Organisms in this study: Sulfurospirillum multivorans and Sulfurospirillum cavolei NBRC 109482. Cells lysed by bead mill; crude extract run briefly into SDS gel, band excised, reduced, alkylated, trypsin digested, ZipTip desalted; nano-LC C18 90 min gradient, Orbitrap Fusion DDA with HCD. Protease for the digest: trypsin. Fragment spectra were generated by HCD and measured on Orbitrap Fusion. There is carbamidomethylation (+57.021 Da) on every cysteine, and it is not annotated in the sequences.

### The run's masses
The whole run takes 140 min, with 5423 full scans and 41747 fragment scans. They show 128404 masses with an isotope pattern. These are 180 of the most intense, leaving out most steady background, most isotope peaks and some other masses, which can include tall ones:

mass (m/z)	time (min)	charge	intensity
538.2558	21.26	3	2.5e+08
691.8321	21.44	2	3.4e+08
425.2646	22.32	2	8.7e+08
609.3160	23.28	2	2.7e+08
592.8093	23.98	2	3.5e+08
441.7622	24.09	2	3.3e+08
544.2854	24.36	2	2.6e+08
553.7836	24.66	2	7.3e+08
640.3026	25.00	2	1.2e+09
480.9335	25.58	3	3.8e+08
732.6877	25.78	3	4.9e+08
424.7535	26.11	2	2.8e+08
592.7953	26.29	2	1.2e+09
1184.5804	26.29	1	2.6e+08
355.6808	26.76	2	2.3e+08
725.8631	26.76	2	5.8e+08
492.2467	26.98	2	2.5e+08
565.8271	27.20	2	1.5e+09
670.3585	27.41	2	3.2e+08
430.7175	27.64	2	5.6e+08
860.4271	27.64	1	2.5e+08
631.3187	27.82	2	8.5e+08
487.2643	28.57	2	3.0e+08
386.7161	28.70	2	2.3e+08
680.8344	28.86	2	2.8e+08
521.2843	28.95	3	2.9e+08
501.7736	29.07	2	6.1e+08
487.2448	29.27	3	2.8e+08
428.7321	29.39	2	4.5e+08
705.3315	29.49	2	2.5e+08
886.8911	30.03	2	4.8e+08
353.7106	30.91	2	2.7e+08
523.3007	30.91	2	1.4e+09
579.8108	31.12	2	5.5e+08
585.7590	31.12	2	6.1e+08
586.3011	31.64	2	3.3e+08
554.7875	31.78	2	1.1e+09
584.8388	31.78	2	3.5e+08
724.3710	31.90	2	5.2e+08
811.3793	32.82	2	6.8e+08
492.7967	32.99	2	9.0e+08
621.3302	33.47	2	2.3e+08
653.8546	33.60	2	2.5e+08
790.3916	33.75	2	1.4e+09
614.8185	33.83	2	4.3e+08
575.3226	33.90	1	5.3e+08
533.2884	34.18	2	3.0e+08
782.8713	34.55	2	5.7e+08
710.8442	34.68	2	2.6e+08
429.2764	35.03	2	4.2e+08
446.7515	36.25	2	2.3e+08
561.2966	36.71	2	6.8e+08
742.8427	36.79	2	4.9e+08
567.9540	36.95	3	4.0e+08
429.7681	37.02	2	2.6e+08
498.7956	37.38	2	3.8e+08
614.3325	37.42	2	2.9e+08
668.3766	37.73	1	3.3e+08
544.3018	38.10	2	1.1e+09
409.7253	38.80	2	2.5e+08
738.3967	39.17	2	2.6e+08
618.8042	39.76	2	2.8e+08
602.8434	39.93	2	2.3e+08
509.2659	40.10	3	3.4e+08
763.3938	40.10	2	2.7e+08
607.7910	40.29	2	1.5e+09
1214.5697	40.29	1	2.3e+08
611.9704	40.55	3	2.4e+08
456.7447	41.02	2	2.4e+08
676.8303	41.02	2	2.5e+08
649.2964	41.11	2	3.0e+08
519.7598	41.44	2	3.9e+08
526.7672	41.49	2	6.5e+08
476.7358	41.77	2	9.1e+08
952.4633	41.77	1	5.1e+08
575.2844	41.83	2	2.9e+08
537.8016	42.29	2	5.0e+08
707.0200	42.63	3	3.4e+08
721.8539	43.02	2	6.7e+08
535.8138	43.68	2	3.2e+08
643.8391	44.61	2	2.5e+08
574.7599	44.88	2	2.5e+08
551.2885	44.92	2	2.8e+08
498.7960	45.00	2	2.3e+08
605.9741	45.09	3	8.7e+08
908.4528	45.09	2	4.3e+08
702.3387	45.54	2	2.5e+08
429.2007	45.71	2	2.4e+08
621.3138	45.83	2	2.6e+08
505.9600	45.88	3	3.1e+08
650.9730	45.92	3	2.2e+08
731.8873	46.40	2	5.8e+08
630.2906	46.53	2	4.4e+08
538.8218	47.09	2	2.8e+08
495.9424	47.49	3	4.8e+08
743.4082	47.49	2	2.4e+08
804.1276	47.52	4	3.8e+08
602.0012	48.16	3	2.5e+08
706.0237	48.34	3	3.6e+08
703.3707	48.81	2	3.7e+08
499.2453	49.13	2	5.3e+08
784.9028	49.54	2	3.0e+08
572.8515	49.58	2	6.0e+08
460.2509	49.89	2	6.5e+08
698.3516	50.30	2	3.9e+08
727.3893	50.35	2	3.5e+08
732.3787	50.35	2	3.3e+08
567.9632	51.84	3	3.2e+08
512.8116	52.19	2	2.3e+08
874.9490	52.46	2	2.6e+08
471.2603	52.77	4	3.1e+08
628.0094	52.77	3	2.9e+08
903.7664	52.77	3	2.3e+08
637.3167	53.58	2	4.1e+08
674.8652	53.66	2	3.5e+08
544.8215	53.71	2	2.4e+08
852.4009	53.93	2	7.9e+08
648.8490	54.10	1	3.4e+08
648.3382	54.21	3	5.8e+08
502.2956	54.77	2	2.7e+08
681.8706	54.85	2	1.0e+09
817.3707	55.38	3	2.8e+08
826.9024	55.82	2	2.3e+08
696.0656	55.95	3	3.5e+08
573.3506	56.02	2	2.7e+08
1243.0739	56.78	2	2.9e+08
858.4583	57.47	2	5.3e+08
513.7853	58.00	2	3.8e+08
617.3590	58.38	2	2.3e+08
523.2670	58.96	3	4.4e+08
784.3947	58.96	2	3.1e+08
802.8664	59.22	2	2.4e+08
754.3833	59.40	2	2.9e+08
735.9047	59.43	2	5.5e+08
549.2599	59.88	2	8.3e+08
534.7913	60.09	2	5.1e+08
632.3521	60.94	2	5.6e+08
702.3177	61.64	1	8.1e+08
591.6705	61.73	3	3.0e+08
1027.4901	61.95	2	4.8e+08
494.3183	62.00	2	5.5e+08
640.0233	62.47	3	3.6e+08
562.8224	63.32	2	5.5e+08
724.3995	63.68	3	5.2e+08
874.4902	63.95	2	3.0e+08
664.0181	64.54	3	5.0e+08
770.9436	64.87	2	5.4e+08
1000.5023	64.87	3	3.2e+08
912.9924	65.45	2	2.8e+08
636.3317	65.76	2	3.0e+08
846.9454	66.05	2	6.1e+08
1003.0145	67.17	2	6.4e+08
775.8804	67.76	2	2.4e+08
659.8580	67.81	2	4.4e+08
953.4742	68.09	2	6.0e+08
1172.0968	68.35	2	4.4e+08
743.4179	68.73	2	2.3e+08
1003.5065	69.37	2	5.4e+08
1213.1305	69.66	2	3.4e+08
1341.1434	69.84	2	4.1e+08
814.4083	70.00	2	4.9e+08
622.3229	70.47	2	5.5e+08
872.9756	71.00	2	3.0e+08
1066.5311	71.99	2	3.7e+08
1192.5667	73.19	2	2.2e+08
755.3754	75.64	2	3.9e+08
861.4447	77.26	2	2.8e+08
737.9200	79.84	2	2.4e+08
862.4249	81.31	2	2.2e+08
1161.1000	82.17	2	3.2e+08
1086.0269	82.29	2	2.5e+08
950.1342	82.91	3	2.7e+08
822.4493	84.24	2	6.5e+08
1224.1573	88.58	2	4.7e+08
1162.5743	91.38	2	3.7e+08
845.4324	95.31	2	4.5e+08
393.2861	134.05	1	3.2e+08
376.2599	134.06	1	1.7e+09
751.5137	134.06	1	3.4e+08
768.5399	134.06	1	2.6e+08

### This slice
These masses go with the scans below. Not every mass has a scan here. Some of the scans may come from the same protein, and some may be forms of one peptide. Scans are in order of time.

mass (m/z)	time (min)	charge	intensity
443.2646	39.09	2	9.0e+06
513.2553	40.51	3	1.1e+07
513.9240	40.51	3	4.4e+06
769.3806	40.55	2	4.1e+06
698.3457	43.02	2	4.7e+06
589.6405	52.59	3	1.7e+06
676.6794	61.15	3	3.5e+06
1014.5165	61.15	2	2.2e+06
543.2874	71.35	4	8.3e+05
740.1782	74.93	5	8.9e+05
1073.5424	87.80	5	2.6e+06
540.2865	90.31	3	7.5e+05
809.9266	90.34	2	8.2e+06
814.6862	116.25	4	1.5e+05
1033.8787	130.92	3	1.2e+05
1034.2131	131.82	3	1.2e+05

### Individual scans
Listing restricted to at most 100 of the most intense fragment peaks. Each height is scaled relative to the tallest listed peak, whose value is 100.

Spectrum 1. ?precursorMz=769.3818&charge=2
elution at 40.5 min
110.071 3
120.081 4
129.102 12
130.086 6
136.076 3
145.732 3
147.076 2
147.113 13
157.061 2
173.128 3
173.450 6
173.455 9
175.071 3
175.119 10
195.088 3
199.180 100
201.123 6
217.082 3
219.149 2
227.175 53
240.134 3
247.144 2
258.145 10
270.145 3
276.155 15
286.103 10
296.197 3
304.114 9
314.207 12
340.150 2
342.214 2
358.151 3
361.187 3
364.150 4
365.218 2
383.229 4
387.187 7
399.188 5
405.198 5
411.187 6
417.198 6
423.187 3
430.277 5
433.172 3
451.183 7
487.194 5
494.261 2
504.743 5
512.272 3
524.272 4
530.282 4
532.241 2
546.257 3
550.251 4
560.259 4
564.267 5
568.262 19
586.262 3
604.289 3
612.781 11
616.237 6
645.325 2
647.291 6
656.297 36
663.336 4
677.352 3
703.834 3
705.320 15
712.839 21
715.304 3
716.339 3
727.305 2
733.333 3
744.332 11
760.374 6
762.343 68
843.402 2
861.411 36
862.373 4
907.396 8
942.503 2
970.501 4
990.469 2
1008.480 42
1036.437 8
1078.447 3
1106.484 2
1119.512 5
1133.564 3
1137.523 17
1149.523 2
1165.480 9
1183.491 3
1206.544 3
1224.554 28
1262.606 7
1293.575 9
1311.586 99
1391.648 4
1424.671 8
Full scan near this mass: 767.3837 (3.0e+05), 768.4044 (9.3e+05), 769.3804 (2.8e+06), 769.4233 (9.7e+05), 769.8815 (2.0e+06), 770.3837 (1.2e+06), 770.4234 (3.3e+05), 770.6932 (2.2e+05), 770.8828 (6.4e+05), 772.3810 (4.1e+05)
Putative peptide: ILSSEFVGHYEEK (high, 99%)
Protein: Formyltetrahydrofolate deformylase (purU, A0AA86E007)
Matched peaks: 147.113 = y1+, 276.155 = y2+, 405.198 = y3+, 568.262 = y4+, 705.320 = y5+, 762.343 = y6+, 861.411 = y7+, 1008.480 = y8+, 504.743 = y8++, 1137.523 = y9+, 1224.554 = y10+, 612.781 = y10++, 1311.586 = y11+, 656.297 = y11++, 1424.671 = y12+, 712.839 = y12++, 227.175 = b2+, 314.207 = b3+, 530.282 = b5+, 677.352 = b6+, 970.501 = b9+, 1133.564 = b10+, 1262.606 = b11+, 1391.648 = b12+, 129.102 = y1-H2O+, 130.086 = y1-NH3+, 258.145 = y2-H2O+, 387.187 = y3-H2O+, 550.251 = y4-H2O+, 744.332 = y6-H2O+, 843.402 = y7-H2O+, 990.469 = y8-H2O+, 1119.512 = y9-H2O+, 560.259 = y9-H2O++, 1206.544 = y10-H2O+, 1293.575 = y11-H2O+, 647.291 = y11-H2O++, 703.834 = y12-H2O++, 296.197 = b3-H2O+, 383.229 = b4-H2O+, 512.272 = b5-H2O+, 199.180 = a2+, 942.503 = a9+, 760.374 = prec-H2O++, 147.076 = internal SS-CO, 157.061 = internal SS-H2O, 173.128 = internal LS-CO, 175.071 = internal SS, 195.088 = internal GH, 201.123 = internal LS, 217.082 = internal SE, 219.149 = internal FV-CO, 247.144 = internal FV, 286.103 = internal SSE-H2O, 304.114 = internal SSE, 358.151 = internal GHY, 364.150 = internal SEF, 417.198 = internal LSSE, 451.183 = internal SSEF, 487.194 = internal GHYE, 110.071 = imm H, 120.081 = imm F, 136.076 = imm Y

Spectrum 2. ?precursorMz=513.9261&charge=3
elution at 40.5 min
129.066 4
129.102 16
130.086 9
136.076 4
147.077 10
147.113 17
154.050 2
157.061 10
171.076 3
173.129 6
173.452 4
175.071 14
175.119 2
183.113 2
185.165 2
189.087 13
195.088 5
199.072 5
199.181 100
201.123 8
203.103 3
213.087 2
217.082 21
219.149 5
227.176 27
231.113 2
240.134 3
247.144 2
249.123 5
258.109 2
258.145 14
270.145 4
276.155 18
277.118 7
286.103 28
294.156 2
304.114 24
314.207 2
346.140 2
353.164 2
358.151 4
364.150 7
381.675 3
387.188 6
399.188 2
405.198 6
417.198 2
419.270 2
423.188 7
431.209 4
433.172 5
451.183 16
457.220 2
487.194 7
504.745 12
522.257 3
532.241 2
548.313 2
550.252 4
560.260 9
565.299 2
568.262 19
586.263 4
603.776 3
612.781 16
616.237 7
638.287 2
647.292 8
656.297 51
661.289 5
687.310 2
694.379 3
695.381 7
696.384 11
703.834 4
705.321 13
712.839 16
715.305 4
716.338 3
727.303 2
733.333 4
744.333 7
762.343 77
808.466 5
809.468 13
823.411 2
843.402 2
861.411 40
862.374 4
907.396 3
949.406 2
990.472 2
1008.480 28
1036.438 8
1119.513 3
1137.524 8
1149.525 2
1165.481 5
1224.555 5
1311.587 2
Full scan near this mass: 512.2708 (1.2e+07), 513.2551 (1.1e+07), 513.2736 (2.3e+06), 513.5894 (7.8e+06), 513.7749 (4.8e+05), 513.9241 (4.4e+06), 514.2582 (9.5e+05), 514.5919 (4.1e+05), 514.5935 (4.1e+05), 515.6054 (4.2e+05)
Putative peptide: ILSSEFVGHYEEK isolated at M+2 (high, 99%)
Protein: Formyltetrahydrofolate deformylase (purU, A0AA86E007)
Matched peaks: 147.113 = y1+, 276.155 = y2+, 405.198 = y3+, 203.103 = y3++, 568.262 = y4+, 705.321 = y5+, 353.164 = y5++, 762.343 = y6+, 381.675 = y6++, 861.411 = y7+, 431.209 = y7++, 1008.480 = y8+, 504.745 = y8++, 1137.524 = y9+, 1224.555 = y10+, 612.781 = y10++, 1311.587 = y11+, 656.297 = y11++, 712.839 = y12++, 227.176 = b2+, 314.207 = b3+, 129.102 = y1-H2O+, 130.086 = y1-NH3+, 258.145 = y2-H2O+, 387.188 = y3-H2O+, 550.252 = y4-H2O+, 687.310 = y5-H2O+, 744.333 = y6-H2O+, 843.402 = y7-H2O+, 990.472 = y8-H2O+, 1119.513 = y9-H2O+, 560.260 = y9-H2O++, 603.776 = y10-H2O++, 647.292 = y11-H2O++, 703.834 = y12-H2O++, 199.181 = a2+, 147.077 = internal SS-CO, 157.061 = internal SS-H2O, 173.129 = internal LS-CO, 175.071 = internal SS, 183.113 = internal LS-H2O, 189.087 = internal SE-CO, 195.088 = internal GH, 199.072 = internal SE-H2O, 201.123 = internal LS, 217.082 = internal SE, 219.149 = internal FV-CO, 247.144 = internal FV, 249.123 = internal EF-CO, 277.118 = internal EF, 286.103 = internal SSE-H2O, 294.156 = internal VGH, 304.114 = internal SSE, 346.140 = internal SEF-H2O, 358.151 = internal GHY, 364.150 = internal SEF, 417.198 = internal LSSE, 451.183 = internal SSEF, 457.220 = internal VGHY, 487.194 = internal GHYE, 136.076 = imm Y

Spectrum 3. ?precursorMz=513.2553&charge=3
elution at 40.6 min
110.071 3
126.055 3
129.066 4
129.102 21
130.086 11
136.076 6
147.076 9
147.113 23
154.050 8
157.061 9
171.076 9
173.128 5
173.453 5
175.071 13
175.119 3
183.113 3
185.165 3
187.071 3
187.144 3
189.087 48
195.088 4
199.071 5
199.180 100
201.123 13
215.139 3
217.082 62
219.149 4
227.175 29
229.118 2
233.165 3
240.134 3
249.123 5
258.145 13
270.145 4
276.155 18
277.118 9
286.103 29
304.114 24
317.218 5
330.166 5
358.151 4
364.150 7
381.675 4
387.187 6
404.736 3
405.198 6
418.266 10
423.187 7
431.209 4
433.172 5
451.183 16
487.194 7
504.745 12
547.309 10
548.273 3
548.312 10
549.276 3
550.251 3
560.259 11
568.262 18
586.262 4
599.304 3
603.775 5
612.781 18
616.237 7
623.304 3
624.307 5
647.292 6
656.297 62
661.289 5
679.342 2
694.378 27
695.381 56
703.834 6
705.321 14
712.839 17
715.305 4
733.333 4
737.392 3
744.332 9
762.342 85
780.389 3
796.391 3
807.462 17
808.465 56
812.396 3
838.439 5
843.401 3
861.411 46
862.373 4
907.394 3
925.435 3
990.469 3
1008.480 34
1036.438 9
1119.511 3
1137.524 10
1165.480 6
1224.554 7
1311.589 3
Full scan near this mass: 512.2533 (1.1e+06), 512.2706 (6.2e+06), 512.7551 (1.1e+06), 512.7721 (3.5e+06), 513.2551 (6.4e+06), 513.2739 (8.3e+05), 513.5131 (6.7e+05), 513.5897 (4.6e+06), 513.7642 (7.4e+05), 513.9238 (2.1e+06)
Same neutral mass as scan 1, in a different charge state and at about the same time. Shared peaks include that scan's y8+, y8++, y9+, y10+, y10++, y11+, y11++ and y12++.
Putative peptide: ILSSEFVGHYEEK (high, 99%)
Protein: Formyltetrahydrofolate deformylase (purU, A0AA86E007)
Matched peaks: 147.113 = y1+, 276.155 = y2+, 405.198 = y3+, 568.262 = y4+, 705.321 = y5+, 762.342 = y6+, 381.675 = y6++, 861.411 = y7+, 431.209 = y7++, 1008.480 = y8+, 504.745 = y8++, 1137.524 = y9+, 1224.554 = y10+, 612.781 = y10++, 1311.589 = y11+, 656.297 = y11++, 712.839 = y12++, 227.175 = b2+, 129.102 = y1-H2O+, 130.086 = y1-NH3+, 258.145 = y2-H2O+, 387.187 = y3-H2O+, 550.251 = y4-H2O+, 744.332 = y6-H2O+, 843.401 = y7-H2O+, 990.469 = y8-H2O+, 1119.511 = y9-H2O+, 560.259 = y9-H2O++, 603.775 = y10-H2O++, 647.292 = y11-H2O++, 703.834 = y12-H2O++, 199.180 = a2+, 147.076 = internal SS-CO, 157.061 = internal SS-H2O, 173.128 = internal LS-CO, 175.071 = internal SS, 183.113 = internal LS-H2O, 195.088 = internal GH, 201.123 = internal LS, 249.123 = internal EF-CO, 277.118 = internal EF, 286.103 = internal SSE-H2O, 304.114 = internal SSE, 358.151 = internal GHY, 364.150 = internal SEF, 451.183 = internal SSEF, 487.194 = internal GHYE, 110.071 = imm H, 136.076 = imm Y
Probably mixed in: SEIFETGIK (2+), giving 217.082 = b2+, 317.218 = y3+, 330.166 = b3+, 418.266 = y4+, 547.309 = y5+, 694.378 = y6+, 807.462 = y7+

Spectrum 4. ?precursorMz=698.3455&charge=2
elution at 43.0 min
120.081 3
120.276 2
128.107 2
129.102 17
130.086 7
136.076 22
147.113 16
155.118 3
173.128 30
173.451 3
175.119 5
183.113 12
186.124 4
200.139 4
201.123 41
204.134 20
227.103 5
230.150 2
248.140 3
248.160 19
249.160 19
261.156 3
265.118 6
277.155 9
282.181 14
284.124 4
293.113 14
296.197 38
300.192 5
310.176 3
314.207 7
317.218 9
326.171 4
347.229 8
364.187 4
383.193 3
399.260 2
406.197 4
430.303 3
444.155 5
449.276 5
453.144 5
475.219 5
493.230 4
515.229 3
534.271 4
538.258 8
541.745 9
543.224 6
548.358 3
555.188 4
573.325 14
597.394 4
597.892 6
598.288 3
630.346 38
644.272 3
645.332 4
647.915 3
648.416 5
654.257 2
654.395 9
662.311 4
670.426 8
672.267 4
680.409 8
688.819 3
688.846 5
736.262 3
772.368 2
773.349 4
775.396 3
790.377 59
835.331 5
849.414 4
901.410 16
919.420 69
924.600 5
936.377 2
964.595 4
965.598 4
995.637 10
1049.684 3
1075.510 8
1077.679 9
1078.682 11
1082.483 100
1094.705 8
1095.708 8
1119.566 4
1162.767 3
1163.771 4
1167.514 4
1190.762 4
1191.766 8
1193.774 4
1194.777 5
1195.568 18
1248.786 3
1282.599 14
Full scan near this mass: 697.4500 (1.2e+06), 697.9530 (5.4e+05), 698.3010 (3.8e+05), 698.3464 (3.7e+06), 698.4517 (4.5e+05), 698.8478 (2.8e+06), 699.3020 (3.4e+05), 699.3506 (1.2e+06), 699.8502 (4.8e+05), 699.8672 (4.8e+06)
Putative peptide: LSIYECGPEVTK (high, 99%)
Protein: NADH-quinone oxidoreductase subunit A (nuoA, A0AA86AKC9)
Matched peaks: 147.113 = y1+, 248.160 = y2+, 347.229 = y3+, 573.325 = y5+, 630.346 = y6+, 790.377 = y7+, 919.420 = y8+, 1082.483 = y9+, 541.745 = y9++, 1195.568 = y10+, 598.288 = y10++, 1282.599 = y11+, 201.123 = b2+, 314.207 = b3+, 129.102 = y1-H2O+, 130.086 = y1-NH3+, 230.150 = y2-H2O+, 772.368 = y7-H2O+, 773.349 = y7-NH3+, 901.410 = y8-H2O+, 183.113 = b2-H2O+, 296.197 = b3-H2O+, 173.128 = a2+, 227.103 = internal PE, 249.160 = internal IY-CO, 265.118 = internal YE-CO, 277.155 = internal IY, 284.124 = internal GPE, 293.113 = internal YE, 326.171 = internal PEV, 364.187 = internal SIY, 383.193 = internal GPEV, 406.197 = internal IYE, 444.155 = internal ECGP, 453.144 = internal YEC, 493.230 = internal SIYE, 136.076 = imm Y
Probably mixed in: VTVVAARPGIIIGK (2+), giving 204.134 = y2+, 300.192 = b3+, 317.218 = y3+, 399.260 = b4+, 430.303 = y4+, 924.600 = y9+, 964.595 = b10+, 995.637 = y10+, 1077.679 = b11+, 1094.705 = y11+, 1190.762 = b12+, 1193.774 = y12+

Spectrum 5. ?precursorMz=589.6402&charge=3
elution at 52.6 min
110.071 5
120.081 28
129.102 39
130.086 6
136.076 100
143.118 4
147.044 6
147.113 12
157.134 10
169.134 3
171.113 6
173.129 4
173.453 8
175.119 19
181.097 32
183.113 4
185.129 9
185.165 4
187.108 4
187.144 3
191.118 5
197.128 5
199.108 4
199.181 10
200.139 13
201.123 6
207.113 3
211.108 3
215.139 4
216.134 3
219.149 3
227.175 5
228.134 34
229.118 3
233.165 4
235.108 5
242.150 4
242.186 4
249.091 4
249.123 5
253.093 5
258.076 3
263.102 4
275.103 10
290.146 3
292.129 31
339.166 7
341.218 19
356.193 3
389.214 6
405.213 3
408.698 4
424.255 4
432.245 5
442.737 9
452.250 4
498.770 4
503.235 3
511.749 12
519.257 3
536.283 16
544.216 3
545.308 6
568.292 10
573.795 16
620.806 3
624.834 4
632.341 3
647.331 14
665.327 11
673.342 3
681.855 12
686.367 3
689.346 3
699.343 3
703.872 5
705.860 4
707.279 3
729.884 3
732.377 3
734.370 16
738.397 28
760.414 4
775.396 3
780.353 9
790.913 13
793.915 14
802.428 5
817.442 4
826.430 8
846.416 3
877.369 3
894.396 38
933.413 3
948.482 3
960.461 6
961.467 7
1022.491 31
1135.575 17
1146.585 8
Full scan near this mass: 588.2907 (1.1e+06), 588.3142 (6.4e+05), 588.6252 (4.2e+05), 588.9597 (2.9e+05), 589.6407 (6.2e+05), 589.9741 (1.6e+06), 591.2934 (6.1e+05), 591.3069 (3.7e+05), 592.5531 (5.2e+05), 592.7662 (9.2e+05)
Putative peptide: YQLNIIKNDEFVDR (high, 99%)
Protein: Formyltetrahydrofolate deformylase (purU, A0AA86E007)
Matched peaks: 175.119 = y1+, 290.146 = y2+, 389.214 = y3+, 536.283 = y4+, 665.327 = y5+, 780.353 = y6+, 894.396 = y7+, 1022.491 = y8+, 511.749 = y8++, 1135.575 = y9+, 568.292 = y9++, 624.834 = y10++, 681.855 = y11++, 738.397 = y12++, 802.428 = y13++, 292.129 = b2+, 405.213 = b3+, 519.257 = b4+, 632.341 = b5+, 877.369 = y7-NH3+, 503.235 = y8-NH3++, 673.342 = y11-NH3++, 729.884 = y12-NH3++, 793.915 = y13-NH3++, 275.103 = b2-NH3+, 199.181 = internal II-CO, 200.139 = internal LN-CO, 227.175 = internal II, 228.134 = internal LN, 242.150 = internal QL, 242.186 = internal IK, 341.218 = internal LNI, 356.193 = internal QLN, 120.081 = imm F, 136.076 = imm Y

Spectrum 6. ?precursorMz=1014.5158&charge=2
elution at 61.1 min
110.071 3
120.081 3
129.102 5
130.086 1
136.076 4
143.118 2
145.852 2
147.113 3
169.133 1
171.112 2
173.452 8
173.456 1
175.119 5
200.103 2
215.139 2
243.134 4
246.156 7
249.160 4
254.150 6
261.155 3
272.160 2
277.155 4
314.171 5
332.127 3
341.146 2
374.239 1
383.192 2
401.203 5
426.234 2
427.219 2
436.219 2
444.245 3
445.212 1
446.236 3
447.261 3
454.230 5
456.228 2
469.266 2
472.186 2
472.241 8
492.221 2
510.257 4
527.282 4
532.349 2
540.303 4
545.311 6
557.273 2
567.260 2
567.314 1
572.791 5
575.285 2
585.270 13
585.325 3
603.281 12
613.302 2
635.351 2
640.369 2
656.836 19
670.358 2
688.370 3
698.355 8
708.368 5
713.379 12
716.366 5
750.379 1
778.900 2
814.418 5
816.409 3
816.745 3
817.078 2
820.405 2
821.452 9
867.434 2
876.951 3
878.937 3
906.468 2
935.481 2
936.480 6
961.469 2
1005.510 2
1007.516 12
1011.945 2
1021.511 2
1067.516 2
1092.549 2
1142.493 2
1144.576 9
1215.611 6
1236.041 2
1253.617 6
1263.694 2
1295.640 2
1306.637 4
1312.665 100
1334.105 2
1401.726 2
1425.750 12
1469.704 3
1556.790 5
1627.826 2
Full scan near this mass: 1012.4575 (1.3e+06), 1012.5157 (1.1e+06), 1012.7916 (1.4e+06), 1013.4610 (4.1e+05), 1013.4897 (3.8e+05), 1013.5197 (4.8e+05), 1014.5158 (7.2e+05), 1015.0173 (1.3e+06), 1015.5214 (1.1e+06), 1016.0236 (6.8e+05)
Putative peptide: GTLEAMLPAHADIYVAEAR (high, 99%)
Protein: Formyltetrahydrofolate deformylase (purU, A0AA86E007)
Matched peaks: 175.119 = y1+, 246.156 = y2+, 446.236 = y4+, 708.368 = y6+, 821.452 = y7+, 936.480 = y8+, 1007.516 = y9+, 1144.576 = y10+, 572.791 = y10++, 1215.611 = y11+, 1312.665 = y12+, 656.836 = y12++, 1425.750 = y13+, 713.379 = y13++, 1556.790 = y14+, 778.900 = y14++, 1627.826 = y15+, 814.418 = y15++, 878.937 = y16++, 935.481 = y17++, 272.160 = b3+, 401.203 = b4+, 472.241 = b5+, 603.281 = b6+, 716.366 = b7+, 1021.511 = b10+, 1092.549 = b11+, 1295.640 = y12-NH3+, 254.150 = b3-H2O+, 383.192 = b4-H2O+, 454.230 = b5-H2O+, 585.270 = b6-H2O+, 698.355 = b7-H2O+, 444.245 = a5+, 575.285 = a6+, 688.370 = a7+, 1005.510 = prec-H2O++, 143.118 = internal VA-CO, 171.112 = internal VA, 215.139 = internal TL, 243.134 = internal LE, 249.160 = internal IY-CO, 277.155 = internal IY, 314.171 = internal LEA, 332.127 = internal EAM, 445.212 = internal LEAM, 447.261 = internal IYVA, 492.221 = internal PAHAD, 110.071 = imm H, 136.076 = imm Y

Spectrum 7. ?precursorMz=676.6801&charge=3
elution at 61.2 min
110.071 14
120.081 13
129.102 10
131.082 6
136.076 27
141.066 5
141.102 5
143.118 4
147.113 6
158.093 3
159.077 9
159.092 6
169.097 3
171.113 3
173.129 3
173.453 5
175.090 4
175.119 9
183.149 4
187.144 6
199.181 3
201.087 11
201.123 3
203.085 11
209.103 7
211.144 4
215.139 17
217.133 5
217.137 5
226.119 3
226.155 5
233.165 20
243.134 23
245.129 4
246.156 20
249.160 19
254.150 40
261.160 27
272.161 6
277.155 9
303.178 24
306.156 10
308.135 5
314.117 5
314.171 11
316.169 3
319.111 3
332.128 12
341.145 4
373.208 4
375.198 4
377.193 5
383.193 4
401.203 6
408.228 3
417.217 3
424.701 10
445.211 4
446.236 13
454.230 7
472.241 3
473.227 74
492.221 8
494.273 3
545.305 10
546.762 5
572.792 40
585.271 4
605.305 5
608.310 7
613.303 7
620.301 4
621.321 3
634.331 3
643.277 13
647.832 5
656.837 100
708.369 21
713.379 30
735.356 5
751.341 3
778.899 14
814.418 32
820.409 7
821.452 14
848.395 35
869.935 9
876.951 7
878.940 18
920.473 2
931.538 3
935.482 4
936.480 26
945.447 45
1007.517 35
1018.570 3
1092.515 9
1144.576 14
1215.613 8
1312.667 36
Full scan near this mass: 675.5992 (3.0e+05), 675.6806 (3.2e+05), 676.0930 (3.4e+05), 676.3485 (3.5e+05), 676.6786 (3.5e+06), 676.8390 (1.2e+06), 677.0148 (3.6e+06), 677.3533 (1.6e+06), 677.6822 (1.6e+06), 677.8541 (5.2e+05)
The same neutral mass as scan 6, at another charge and at about the same time. Shared peaks include scan 6's y11+, y12+, y12++, y13++, y14++, y15++, y16++ and y17++.
Putative peptide: GTLEAMLPAHADIYVAEAR (high, 99%)
Protein: Formyltetrahydrofolate deformylase (purU, A0AA86E007)
Matched peaks: 175.119 = y1+, 246.156 = y2+, 375.198 = y3+, 446.236 = y4+, 545.305 = y5+, 708.369 = y6+, 821.452 = y7+, 936.480 = y8+, 1007.517 = y9+, 1144.576 = y10+, 572.792 = y10++, 1215.613 = y11+, 608.310 = y11++, 1312.667 = y12+, 656.837 = y12++, 713.379 = y13++, 778.899 = y14++, 814.418 = y15++, 878.940 = y16++, 935.482 = y17++, 159.077 = b2+, 272.161 = b3+, 401.203 = b4+, 472.241 = b5+, 158.093 = y1-NH3+, 647.832 = y12-H2O++, 869.935 = y16-H2O++, 141.066 = b2-H2O+, 254.150 = b3-H2O+, 383.193 = b4-H2O+, 454.230 = b5-H2O+, 585.271 = b6-H2O+, 131.082 = a2+, 373.208 = a4+, 141.102 = internal PA-CO, 143.118 = internal VA-CO, 169.097 = internal PA, 171.113 = internal VA, 175.090 = internal AM-CO, 183.149 = internal LP-CO, 187.144 = internal TL-CO, 201.087 = internal EA, 203.085 = internal AM, 209.103 = internal AH, 211.144 = internal LP, 215.139 = internal TL, 243.134 = internal LE, 249.160 = internal IY-CO, 277.155 = internal IY, 306.156 = internal PAH, 314.117 = internal EAM-H2O, 314.171 = internal LEA, 316.169 = internal AML, 332.128 = internal EAM, 377.193 = internal PAHA, 445.211 = internal LEAM, 492.221 = internal PAHAD, 605.305 = internal PAHADI, 110.071 = imm H, 136.076 = imm Y

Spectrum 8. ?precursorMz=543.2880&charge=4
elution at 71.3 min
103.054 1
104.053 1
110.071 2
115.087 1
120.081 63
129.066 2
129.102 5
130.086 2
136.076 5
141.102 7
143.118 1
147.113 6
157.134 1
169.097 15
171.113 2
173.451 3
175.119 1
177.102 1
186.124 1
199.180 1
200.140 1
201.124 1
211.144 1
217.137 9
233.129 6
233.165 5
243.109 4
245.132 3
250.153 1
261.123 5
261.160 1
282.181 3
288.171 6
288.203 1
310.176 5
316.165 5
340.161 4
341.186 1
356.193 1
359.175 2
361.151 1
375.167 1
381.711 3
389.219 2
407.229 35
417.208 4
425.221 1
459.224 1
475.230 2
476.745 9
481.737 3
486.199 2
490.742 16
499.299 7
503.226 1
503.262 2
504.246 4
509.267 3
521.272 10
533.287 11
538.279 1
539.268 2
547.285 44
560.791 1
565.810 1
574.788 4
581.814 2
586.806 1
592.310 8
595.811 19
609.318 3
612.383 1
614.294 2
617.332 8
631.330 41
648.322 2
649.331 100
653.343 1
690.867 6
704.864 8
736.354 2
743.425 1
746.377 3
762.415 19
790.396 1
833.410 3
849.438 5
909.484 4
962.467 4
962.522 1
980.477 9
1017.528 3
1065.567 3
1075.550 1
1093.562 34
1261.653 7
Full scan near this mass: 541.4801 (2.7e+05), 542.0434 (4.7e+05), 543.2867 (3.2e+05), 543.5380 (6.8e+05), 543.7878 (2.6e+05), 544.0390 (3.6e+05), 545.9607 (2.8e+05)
Putative peptide: MINIHHSFLPAFIGANPYK (high, 99%)
Protein: Formyltetrahydrofolate deformylase (purU, A0AA86E007)
Matched peaks: 147.113 = y1+, 310.176 = y2+, 407.229 = y3+, 521.272 = y4+, 592.310 = y5+, 649.331 = y6+, 762.415 = y7+, 381.711 = y7++, 909.484 = y8+, 245.132 = b2+, 359.175 = b3+, 609.318 = b5+, 746.377 = b6+, 833.410 = b7+, 417.208 = b7++, 980.477 = b8+, 490.742 = b8++, 1093.562 = b9+, 547.285 = b9++, 595.811 = b10++, 1261.653 = b11+, 631.330 = b11++, 704.864 = b12++, 129.102 = y1-H2O+, 130.086 = y1-NH3+, 389.219 = y3-H2O+, 503.262 = y4-H2O+, 504.246 = y4-NH3+, 962.467 = b8-H2O+, 481.737 = b8-H2O++, 1075.550 = b9-H2O+, 538.279 = b9-H2O++, 586.806 = b10-H2O++, 217.137 = a2+, 1065.567 = a9+, 129.066 = internal GA, 141.102 = internal PA-CO, 143.118 = internal IG-CO, 169.097 = internal PA, 171.113 = internal IG, 211.144 = internal LP, 233.129 = internal PY-CO, 233.165 = internal FL-CO, 243.109 = internal GAN, 261.123 = internal PY, 261.160 = internal FL, 282.181 = internal LPA, 316.165 = internal PAF, 340.161 = internal GANP, 356.193 = internal IGAN, 375.167 = internal NPY, 104.053 = imm M, 110.071 = imm H, 120.081 = imm F, 136.076 = imm Y

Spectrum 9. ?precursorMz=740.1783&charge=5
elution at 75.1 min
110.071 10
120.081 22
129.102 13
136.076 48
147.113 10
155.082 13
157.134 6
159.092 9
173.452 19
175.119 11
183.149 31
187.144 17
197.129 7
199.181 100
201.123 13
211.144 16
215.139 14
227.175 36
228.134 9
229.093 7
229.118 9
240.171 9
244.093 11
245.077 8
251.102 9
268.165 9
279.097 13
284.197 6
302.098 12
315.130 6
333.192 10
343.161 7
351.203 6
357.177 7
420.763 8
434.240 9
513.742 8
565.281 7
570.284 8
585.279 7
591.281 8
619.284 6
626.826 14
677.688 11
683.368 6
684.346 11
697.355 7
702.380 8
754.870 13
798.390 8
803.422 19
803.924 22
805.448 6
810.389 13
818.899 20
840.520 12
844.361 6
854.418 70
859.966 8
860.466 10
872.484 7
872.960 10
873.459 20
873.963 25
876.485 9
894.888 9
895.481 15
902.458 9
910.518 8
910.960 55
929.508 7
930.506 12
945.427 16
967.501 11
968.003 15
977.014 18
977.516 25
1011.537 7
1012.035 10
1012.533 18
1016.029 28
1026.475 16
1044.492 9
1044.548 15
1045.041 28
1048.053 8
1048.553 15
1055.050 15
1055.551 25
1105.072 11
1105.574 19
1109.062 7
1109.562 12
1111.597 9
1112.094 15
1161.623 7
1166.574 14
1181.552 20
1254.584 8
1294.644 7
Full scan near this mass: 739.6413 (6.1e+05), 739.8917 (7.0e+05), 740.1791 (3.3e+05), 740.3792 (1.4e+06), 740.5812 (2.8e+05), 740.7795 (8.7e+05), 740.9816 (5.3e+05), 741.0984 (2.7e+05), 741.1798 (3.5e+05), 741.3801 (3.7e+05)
Putative peptide: IIGATAHFVNNNLDEGPIIAQDVIHVNHEMTWK (high, 99%)
Protein: Formyltetrahydrofolate deformylase (purU, A0AA86E007)
Matched peaks: 147.113 = y1+, 333.192 = y2+, 434.240 = y3+, 565.281 = y4+, 945.427 = y7+, 1044.492 = y8+, 1181.552 = y9+, 591.281 = y9++, 1294.644 = y10+, 697.355 = y11++, 754.870 = y12++, 818.899 = y13++, 854.418 = y14++, 910.960 = y15++, 967.501 = y16++, 1016.029 = y17++, 677.688 = y17+++, 1044.548 = y18++, 1109.062 = y19++, 1166.574 = y20++, 227.175 = b2+, 284.197 = b3+, 910.518 = b9+, 626.826 = b12++, 683.368 = b13++, 129.102 = y1-H2O+, 1026.475 = y8-H2O+, 513.742 = y8-H2O++, 810.389 = y13-NH3++, 199.181 = a2+, 155.082 = internal GP, 183.149 = internal PI-CO, 201.123 = internal LD-CO, 211.144 = internal PI, 228.134 = internal NL, 229.093 = internal NN, 229.118 = internal LD, 244.093 = internal QD, 245.077 = internal DE, 268.165 = internal GPI, 302.098 = internal DEG, 315.130 = internal AQD, 343.161 = internal NLD, 110.071 = imm H, 120.081 = imm F, 159.092 = imm W, 968.003 = y16++ iso1, 1045.041 = y18++ iso1, 1109.562 = y19++ iso1

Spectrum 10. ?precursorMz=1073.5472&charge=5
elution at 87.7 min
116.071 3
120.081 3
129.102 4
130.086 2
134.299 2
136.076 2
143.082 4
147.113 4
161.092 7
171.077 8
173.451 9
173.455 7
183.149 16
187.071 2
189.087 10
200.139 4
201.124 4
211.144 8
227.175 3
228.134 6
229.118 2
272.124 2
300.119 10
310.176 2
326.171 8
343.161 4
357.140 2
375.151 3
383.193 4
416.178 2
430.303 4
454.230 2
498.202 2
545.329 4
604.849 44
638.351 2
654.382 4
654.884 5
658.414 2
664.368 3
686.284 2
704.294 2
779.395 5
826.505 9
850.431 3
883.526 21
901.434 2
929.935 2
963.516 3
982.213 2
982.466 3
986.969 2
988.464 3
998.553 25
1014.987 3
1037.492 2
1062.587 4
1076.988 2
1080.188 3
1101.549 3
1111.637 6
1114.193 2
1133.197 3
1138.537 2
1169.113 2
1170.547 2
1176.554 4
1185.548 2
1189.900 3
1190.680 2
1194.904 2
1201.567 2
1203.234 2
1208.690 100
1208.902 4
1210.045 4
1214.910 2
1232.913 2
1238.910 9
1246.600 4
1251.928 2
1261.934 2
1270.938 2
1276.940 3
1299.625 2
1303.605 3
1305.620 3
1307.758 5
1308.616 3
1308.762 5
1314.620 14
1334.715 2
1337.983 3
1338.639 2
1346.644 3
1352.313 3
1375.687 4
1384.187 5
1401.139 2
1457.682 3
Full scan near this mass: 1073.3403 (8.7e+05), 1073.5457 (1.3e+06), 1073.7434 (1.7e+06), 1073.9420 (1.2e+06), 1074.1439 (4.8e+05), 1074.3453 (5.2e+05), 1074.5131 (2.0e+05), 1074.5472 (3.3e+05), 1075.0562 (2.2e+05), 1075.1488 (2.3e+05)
Putative peptide: no peptide assigned

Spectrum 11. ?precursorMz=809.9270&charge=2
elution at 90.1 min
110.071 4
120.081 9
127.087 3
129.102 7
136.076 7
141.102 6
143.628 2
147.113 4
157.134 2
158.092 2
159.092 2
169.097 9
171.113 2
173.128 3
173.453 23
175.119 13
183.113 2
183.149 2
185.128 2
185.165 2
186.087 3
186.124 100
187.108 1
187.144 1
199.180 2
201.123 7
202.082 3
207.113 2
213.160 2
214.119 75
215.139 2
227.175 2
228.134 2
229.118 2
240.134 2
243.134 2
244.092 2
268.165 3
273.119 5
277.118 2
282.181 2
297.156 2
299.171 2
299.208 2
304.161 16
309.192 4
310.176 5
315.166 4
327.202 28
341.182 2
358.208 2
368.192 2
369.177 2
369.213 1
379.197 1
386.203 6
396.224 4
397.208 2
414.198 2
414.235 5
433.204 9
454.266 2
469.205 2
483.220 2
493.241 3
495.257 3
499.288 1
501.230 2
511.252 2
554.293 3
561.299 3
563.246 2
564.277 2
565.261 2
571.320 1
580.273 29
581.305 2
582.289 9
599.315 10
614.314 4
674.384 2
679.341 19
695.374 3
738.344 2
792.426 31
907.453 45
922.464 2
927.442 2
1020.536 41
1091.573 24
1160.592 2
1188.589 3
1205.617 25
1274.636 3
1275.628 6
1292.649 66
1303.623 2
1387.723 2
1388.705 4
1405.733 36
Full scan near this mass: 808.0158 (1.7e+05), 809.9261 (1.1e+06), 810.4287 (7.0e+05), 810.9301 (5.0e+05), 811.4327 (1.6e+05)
Putative peptide: NVLSNALDLVFEER (high, 99%)
Protein: Formyltetrahydrofolate deformylase (purU, A0AA86E007)
Matched peaks: 175.119 = y1+, 304.161 = y2+, 433.204 = y3+, 580.273 = y4+, 679.341 = y5+, 792.426 = y6+, 907.453 = y7+, 1020.536 = y8+, 1091.573 = y9+, 1205.617 = y10+, 1292.649 = y11+, 1405.733 = y12+, 214.119 = b2+, 327.202 = b3+, 414.235 = b4+, 599.315 = b6+, 158.092 = y1-NH3+, 563.246 = y4-NH3+, 1188.589 = y10-NH3+, 1274.636 = y11-H2O+, 1275.628 = y11-NH3+, 1387.723 = y12-H2O+, 1388.705 = y12-NH3+, 309.192 = b3-H2O+, 310.176 = b3-NH3+, 396.224 = b4-H2O+, 397.208 = b4-NH3+, 511.252 = b5-NH3+, 581.305 = b6-H2O+, 582.289 = b6-NH3+, 695.374 = b7-NH3+, 186.124 = a2+, 299.208 = a3+, 571.320 = a6+, 157.134 = internal AL-CO, 173.128 = internal LS-CO, 183.113 = internal LS-H2O, 185.128 = internal AL, 185.165 = internal VL-CO, 186.087 = internal NA, 201.123 = internal LS, 202.082 = internal SN, 213.160 = internal VL, 229.118 = internal LD, 273.119 = internal SNA, 277.118 = internal FE, 297.156 = internal LSN-H2O, 299.171 = internal NAL, 315.166 = internal LSN, 386.203 = internal LSNA, 414.198 = internal NALD, 120.081 = imm F

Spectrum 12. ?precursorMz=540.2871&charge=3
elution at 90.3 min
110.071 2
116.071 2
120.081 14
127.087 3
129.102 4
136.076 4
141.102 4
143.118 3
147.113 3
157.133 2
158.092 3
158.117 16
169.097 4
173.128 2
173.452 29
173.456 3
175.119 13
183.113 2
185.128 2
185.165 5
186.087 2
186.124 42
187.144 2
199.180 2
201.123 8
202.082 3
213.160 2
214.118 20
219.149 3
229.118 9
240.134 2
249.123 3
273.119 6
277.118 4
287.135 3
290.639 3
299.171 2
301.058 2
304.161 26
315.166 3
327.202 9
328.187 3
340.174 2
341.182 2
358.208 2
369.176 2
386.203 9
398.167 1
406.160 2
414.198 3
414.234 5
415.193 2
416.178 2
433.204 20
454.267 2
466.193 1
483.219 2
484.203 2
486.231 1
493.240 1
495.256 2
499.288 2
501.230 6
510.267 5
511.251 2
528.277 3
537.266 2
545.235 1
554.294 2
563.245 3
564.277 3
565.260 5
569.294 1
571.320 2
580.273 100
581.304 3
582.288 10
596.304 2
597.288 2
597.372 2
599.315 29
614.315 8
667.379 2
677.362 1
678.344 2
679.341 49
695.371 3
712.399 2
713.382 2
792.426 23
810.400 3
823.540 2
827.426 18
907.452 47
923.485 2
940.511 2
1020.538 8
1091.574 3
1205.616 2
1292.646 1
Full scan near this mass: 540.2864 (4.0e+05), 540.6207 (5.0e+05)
Same neutral mass as scan 11, at another charge and at about the same time. The peaks in common include that scan's y4+, y5+, y6+, y7+, y8+, y9+, y10+ and y11+.
Putative peptide: NVLSNALDLVFEER (high, 99%)
Protein: Formyltetrahydrofolate deformylase (purU, A0AA86E007)
Matched peaks: 175.119 = y1+, 304.161 = y2+, 433.204 = y3+, 580.273 = y4+, 290.639 = y4++, 679.341 = y5+, 340.174 = y5++, 792.426 = y6+, 907.452 = y7+, 1020.538 = y8+, 1091.574 = y9+, 1205.616 = y10+, 1292.646 = y11+, 214.118 = b2+, 327.202 = b3+, 414.234 = b4+, 528.277 = b5+, 599.315 = b6+, 712.399 = b7+, 827.426 = b8+, 940.511 = b9+, 158.092 = y1-NH3+, 287.135 = y2-NH3+, 415.193 = y3-H2O+, 416.178 = y3-NH3+, 563.245 = y4-NH3+, 510.267 = b5-H2O+, 511.251 = b5-NH3+, 581.304 = b6-H2O+, 582.288 = b6-NH3+, 695.371 = b7-NH3+, 810.400 = b8-NH3+, 923.485 = b9-NH3+, 186.124 = a2+, 571.320 = a6+, 157.133 = internal AL-CO, 173.128 = internal LS-CO, 183.113 = internal LS-H2O, 185.128 = internal AL, 185.165 = internal VL-CO, 186.087 = internal NA, 201.123 = internal LS, 202.082 = internal SN, 213.160 = internal VL, 229.118 = internal LD, 249.123 = internal FE-CO, 273.119 = internal SNA, 277.118 = internal FE, 299.171 = internal NAL, 315.166 = internal LSN, 328.187 = internal DLV, 386.203 = internal LSNA, 406.160 = internal FEE, 414.198 = internal NALD, 120.081 = imm F

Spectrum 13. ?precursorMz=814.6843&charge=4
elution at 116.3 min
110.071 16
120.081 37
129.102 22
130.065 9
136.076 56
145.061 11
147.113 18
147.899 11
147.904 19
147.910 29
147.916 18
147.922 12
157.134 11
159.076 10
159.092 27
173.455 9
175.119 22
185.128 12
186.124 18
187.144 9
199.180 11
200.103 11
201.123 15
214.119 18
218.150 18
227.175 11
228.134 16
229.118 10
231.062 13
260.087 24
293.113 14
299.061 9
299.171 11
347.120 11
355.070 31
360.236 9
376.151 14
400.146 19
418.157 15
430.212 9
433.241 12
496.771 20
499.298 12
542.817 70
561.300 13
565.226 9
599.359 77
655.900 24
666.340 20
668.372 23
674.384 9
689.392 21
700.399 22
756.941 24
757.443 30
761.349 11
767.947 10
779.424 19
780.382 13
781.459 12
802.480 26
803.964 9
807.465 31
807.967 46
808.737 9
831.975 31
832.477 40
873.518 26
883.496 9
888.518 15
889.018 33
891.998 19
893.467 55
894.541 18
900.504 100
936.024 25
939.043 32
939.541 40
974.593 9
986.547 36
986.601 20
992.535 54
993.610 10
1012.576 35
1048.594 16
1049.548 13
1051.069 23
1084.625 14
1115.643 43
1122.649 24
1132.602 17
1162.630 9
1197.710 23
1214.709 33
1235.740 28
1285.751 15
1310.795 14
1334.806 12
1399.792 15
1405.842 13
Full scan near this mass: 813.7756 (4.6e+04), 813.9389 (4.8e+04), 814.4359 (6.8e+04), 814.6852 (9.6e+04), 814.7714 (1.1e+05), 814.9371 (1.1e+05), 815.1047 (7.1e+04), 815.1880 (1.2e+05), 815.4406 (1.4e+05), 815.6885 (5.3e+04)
Putative peptide: INHMGLINVYETAWTLNAVELALSELGKR (high, 99%)
Protein: Aminotransferase (SMUL_2665, A0AA86ANF0)
Matched peaks: 175.119 = y1+, 360.236 = y3+, 689.392 = y6+, 802.480 = y7+, 873.518 = y8+, 986.601 = y9+, 1115.643 = y10+, 1214.709 = y11+, 1285.751 = y12+, 1399.792 = y13+, 700.399 = y13++, 756.941 = y14++, 807.465 = y15++, 900.504 = y16++, 936.024 = y17++, 986.547 = y18++, 1051.069 = y19++, 1132.602 = y20++, 228.134 = b2+, 666.340 = b6+, 779.424 = b7+, 893.467 = b8+, 992.535 = b9+, 496.771 = b9++, 891.998 = y16-NH3++, 299.171 = internal LNA, 110.071 = imm H, 136.076 = imm Y, 159.092 = imm W, 757.443 = y14++ iso1, 807.967 = y15++ iso1

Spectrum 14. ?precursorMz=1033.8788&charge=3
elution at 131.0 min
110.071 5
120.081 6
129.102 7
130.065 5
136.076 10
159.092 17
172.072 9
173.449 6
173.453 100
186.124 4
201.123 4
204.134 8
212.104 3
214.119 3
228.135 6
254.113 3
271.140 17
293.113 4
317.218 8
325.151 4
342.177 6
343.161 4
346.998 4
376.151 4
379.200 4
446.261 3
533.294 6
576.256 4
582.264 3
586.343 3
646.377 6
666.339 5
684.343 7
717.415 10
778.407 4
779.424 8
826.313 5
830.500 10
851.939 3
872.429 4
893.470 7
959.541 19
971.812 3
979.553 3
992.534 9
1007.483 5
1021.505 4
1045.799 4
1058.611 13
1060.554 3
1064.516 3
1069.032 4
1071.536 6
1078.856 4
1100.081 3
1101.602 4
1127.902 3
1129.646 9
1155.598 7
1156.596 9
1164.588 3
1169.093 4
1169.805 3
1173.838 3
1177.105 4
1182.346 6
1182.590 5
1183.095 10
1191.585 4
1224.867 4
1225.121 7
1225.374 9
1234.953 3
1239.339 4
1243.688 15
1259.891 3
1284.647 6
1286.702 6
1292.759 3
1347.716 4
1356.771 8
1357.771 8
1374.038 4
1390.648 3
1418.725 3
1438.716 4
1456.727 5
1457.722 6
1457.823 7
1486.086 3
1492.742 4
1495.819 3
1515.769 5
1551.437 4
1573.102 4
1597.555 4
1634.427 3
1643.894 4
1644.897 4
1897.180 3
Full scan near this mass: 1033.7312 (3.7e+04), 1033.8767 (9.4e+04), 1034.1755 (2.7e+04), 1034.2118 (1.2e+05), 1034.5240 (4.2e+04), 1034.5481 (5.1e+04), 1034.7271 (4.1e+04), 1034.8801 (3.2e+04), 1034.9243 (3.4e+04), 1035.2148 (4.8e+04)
Relative to scan 13, this peptide measures about 156.09 Da lighter. The peaks in common include that scan's b2+, b6+, b7+, b8+ and b9+. Moved by the same mass: that scan's y6+ to 533.294 (y5+ here), y7+ to 646.377 (y6+ here), y8+ to 717.415 (y7+ here), y9+ to 830.500 (y8+ here), y10+ to 959.541 (y9+ here).
Putative peptide: INHMGLINVYETAWTLNAVELALSELGK (high, 99%)
Protein: Aminotransferase (SMUL_2665, A0AA86ANF0)
Matched peaks: 204.134 = y2+, 317.218 = y3+, 446.261 = y4+, 533.294 = y5+, 646.377 = y6+, 717.415 = y7+, 830.500 = y8+, 959.541 = y9+, 1058.611 = y10+, 1129.646 = y11+, 1243.688 = y12+, 1356.771 = y13+, 1457.823 = y14+, 1643.894 = y15+, 228.135 = b2+, 666.339 = b6+, 779.424 = b7+, 893.470 = b8+, 992.534 = b9+, 1155.598 = b10+, 1284.647 = b11+, 1456.727 = b13+, 872.429 = b15++, 1021.505 = b18++, 129.102 = y1-H2O+, 186.124 = y2-H2O+, 684.343 = b12-H2O++, 1438.716 = b13-H2O+, 1183.095 = b21-H2O++, 110.071 = imm H, 136.076 = imm Y, 159.092 = imm W, 1156.596 = b10+ iso1, 1357.771 = y13+ iso1, 1457.722 = b13+ iso1, 1644.897 = y15+ iso1

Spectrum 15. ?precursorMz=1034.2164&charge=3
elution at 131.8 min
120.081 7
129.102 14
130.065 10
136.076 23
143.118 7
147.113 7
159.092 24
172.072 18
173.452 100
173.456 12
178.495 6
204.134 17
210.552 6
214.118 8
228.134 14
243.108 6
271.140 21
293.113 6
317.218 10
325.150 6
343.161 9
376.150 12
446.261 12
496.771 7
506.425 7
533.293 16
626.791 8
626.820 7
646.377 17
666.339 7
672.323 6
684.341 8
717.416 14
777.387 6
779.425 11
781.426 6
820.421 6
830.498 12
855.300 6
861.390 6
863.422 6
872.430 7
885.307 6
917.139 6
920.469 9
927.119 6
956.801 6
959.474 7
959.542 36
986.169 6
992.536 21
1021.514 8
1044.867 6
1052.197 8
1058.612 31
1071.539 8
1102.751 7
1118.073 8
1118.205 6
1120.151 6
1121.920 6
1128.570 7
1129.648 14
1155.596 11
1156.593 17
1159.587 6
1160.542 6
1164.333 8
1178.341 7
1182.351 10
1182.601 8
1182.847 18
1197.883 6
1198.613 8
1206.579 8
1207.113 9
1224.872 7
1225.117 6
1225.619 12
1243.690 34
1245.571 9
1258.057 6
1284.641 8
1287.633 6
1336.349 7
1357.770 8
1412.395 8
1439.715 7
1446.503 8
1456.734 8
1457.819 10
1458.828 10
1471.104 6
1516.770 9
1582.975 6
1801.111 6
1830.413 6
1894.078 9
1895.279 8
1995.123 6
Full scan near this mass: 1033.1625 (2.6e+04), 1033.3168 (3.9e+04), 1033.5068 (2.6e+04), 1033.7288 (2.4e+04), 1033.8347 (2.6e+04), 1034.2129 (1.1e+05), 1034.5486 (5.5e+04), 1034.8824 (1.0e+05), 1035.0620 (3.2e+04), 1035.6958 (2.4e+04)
Putative peptide: INHMGLINVYETAWTLNAVELALSELGK isolated at M+1 (high, 99%)
Protein: Aminotransferase (SMUL_2665, A0AA86ANF0)
Matched peaks: 147.113 = y1+, 204.134 = y2+, 317.218 = y3+, 446.261 = y4+, 533.293 = y5+, 646.377 = y6+, 717.416 = y7+, 830.498 = y8+, 959.542 = y9+, 1058.612 = y10+, 1129.648 = y11+, 1243.690 = y12+, 1457.819 = y14+, 228.134 = b2+, 666.339 = b6+, 779.425 = b7+, 992.536 = b9+, 496.771 = b9++, 1155.596 = b10+, 1284.641 = b11+, 1456.734 = b13+, 872.430 = b15++, 1021.514 = b18++, 129.102 = y1-H2O+, 684.341 = b12-H2O++, 863.422 = b15-H2O++, 136.076 = imm Y, 159.092 = imm W, 1156.593 = b10+ iso1, 1458.828 = y14+ iso1

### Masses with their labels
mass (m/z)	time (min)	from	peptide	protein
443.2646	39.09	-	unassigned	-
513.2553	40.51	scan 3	ILSSEFVGHYEEK	purU
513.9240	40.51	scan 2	ILSSEFVGHYEEK isolated at M+2	purU
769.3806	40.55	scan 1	ILSSEFVGHYEEK	purU
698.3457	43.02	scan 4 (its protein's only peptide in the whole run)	LSIYECGPEVTK	nuoA (rests on one peptide)
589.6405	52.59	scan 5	YQLNIIKNDEFVDR	purU
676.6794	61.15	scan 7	GTLEAMLPAHADIYVAEAR	purU
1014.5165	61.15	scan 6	GTLEAMLPAHADIYVAEAR	purU
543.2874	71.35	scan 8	MINIHHSFLPAFIGANPYK	purU
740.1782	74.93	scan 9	IIGATAHFVNNNLDEGPIIAQDVIHVNHEMTWK	purU
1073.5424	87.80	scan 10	unassigned	-
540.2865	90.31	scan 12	NVLSNALDLVFEER	purU
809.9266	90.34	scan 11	NVLSNALDLVFEER	purU
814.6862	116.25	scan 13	INHMGLINVYETAWTLNAVELALSELGKR	Aminotransferase (A0AA86ANF0)
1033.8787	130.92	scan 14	INHMGLINVYETAWTLNAVELALSELGK	Aminotransferase (A0AA86ANF0)
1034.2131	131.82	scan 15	INHMGLINVYETAWTLNAVELALSELGK isolated at M+1	Aminotransferase (A0AA86ANF0)

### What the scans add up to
- Scans 1, 2, 3, 5, 6, 7, 8, 9, 11 and 12: 6 peptides of Formyltetrahydrofolate deformylase (purU, A0AA86E007). These scans cover residues 30-43, 65-83, 172-203, 212-244 and 256-269 of its 280 residues.
- Scans 13, 14 and 15: 2 peptides of Aminotransferase (SMUL_2665, A0AA86ANF0). These scans cover residues 324-352 of its 369 residues.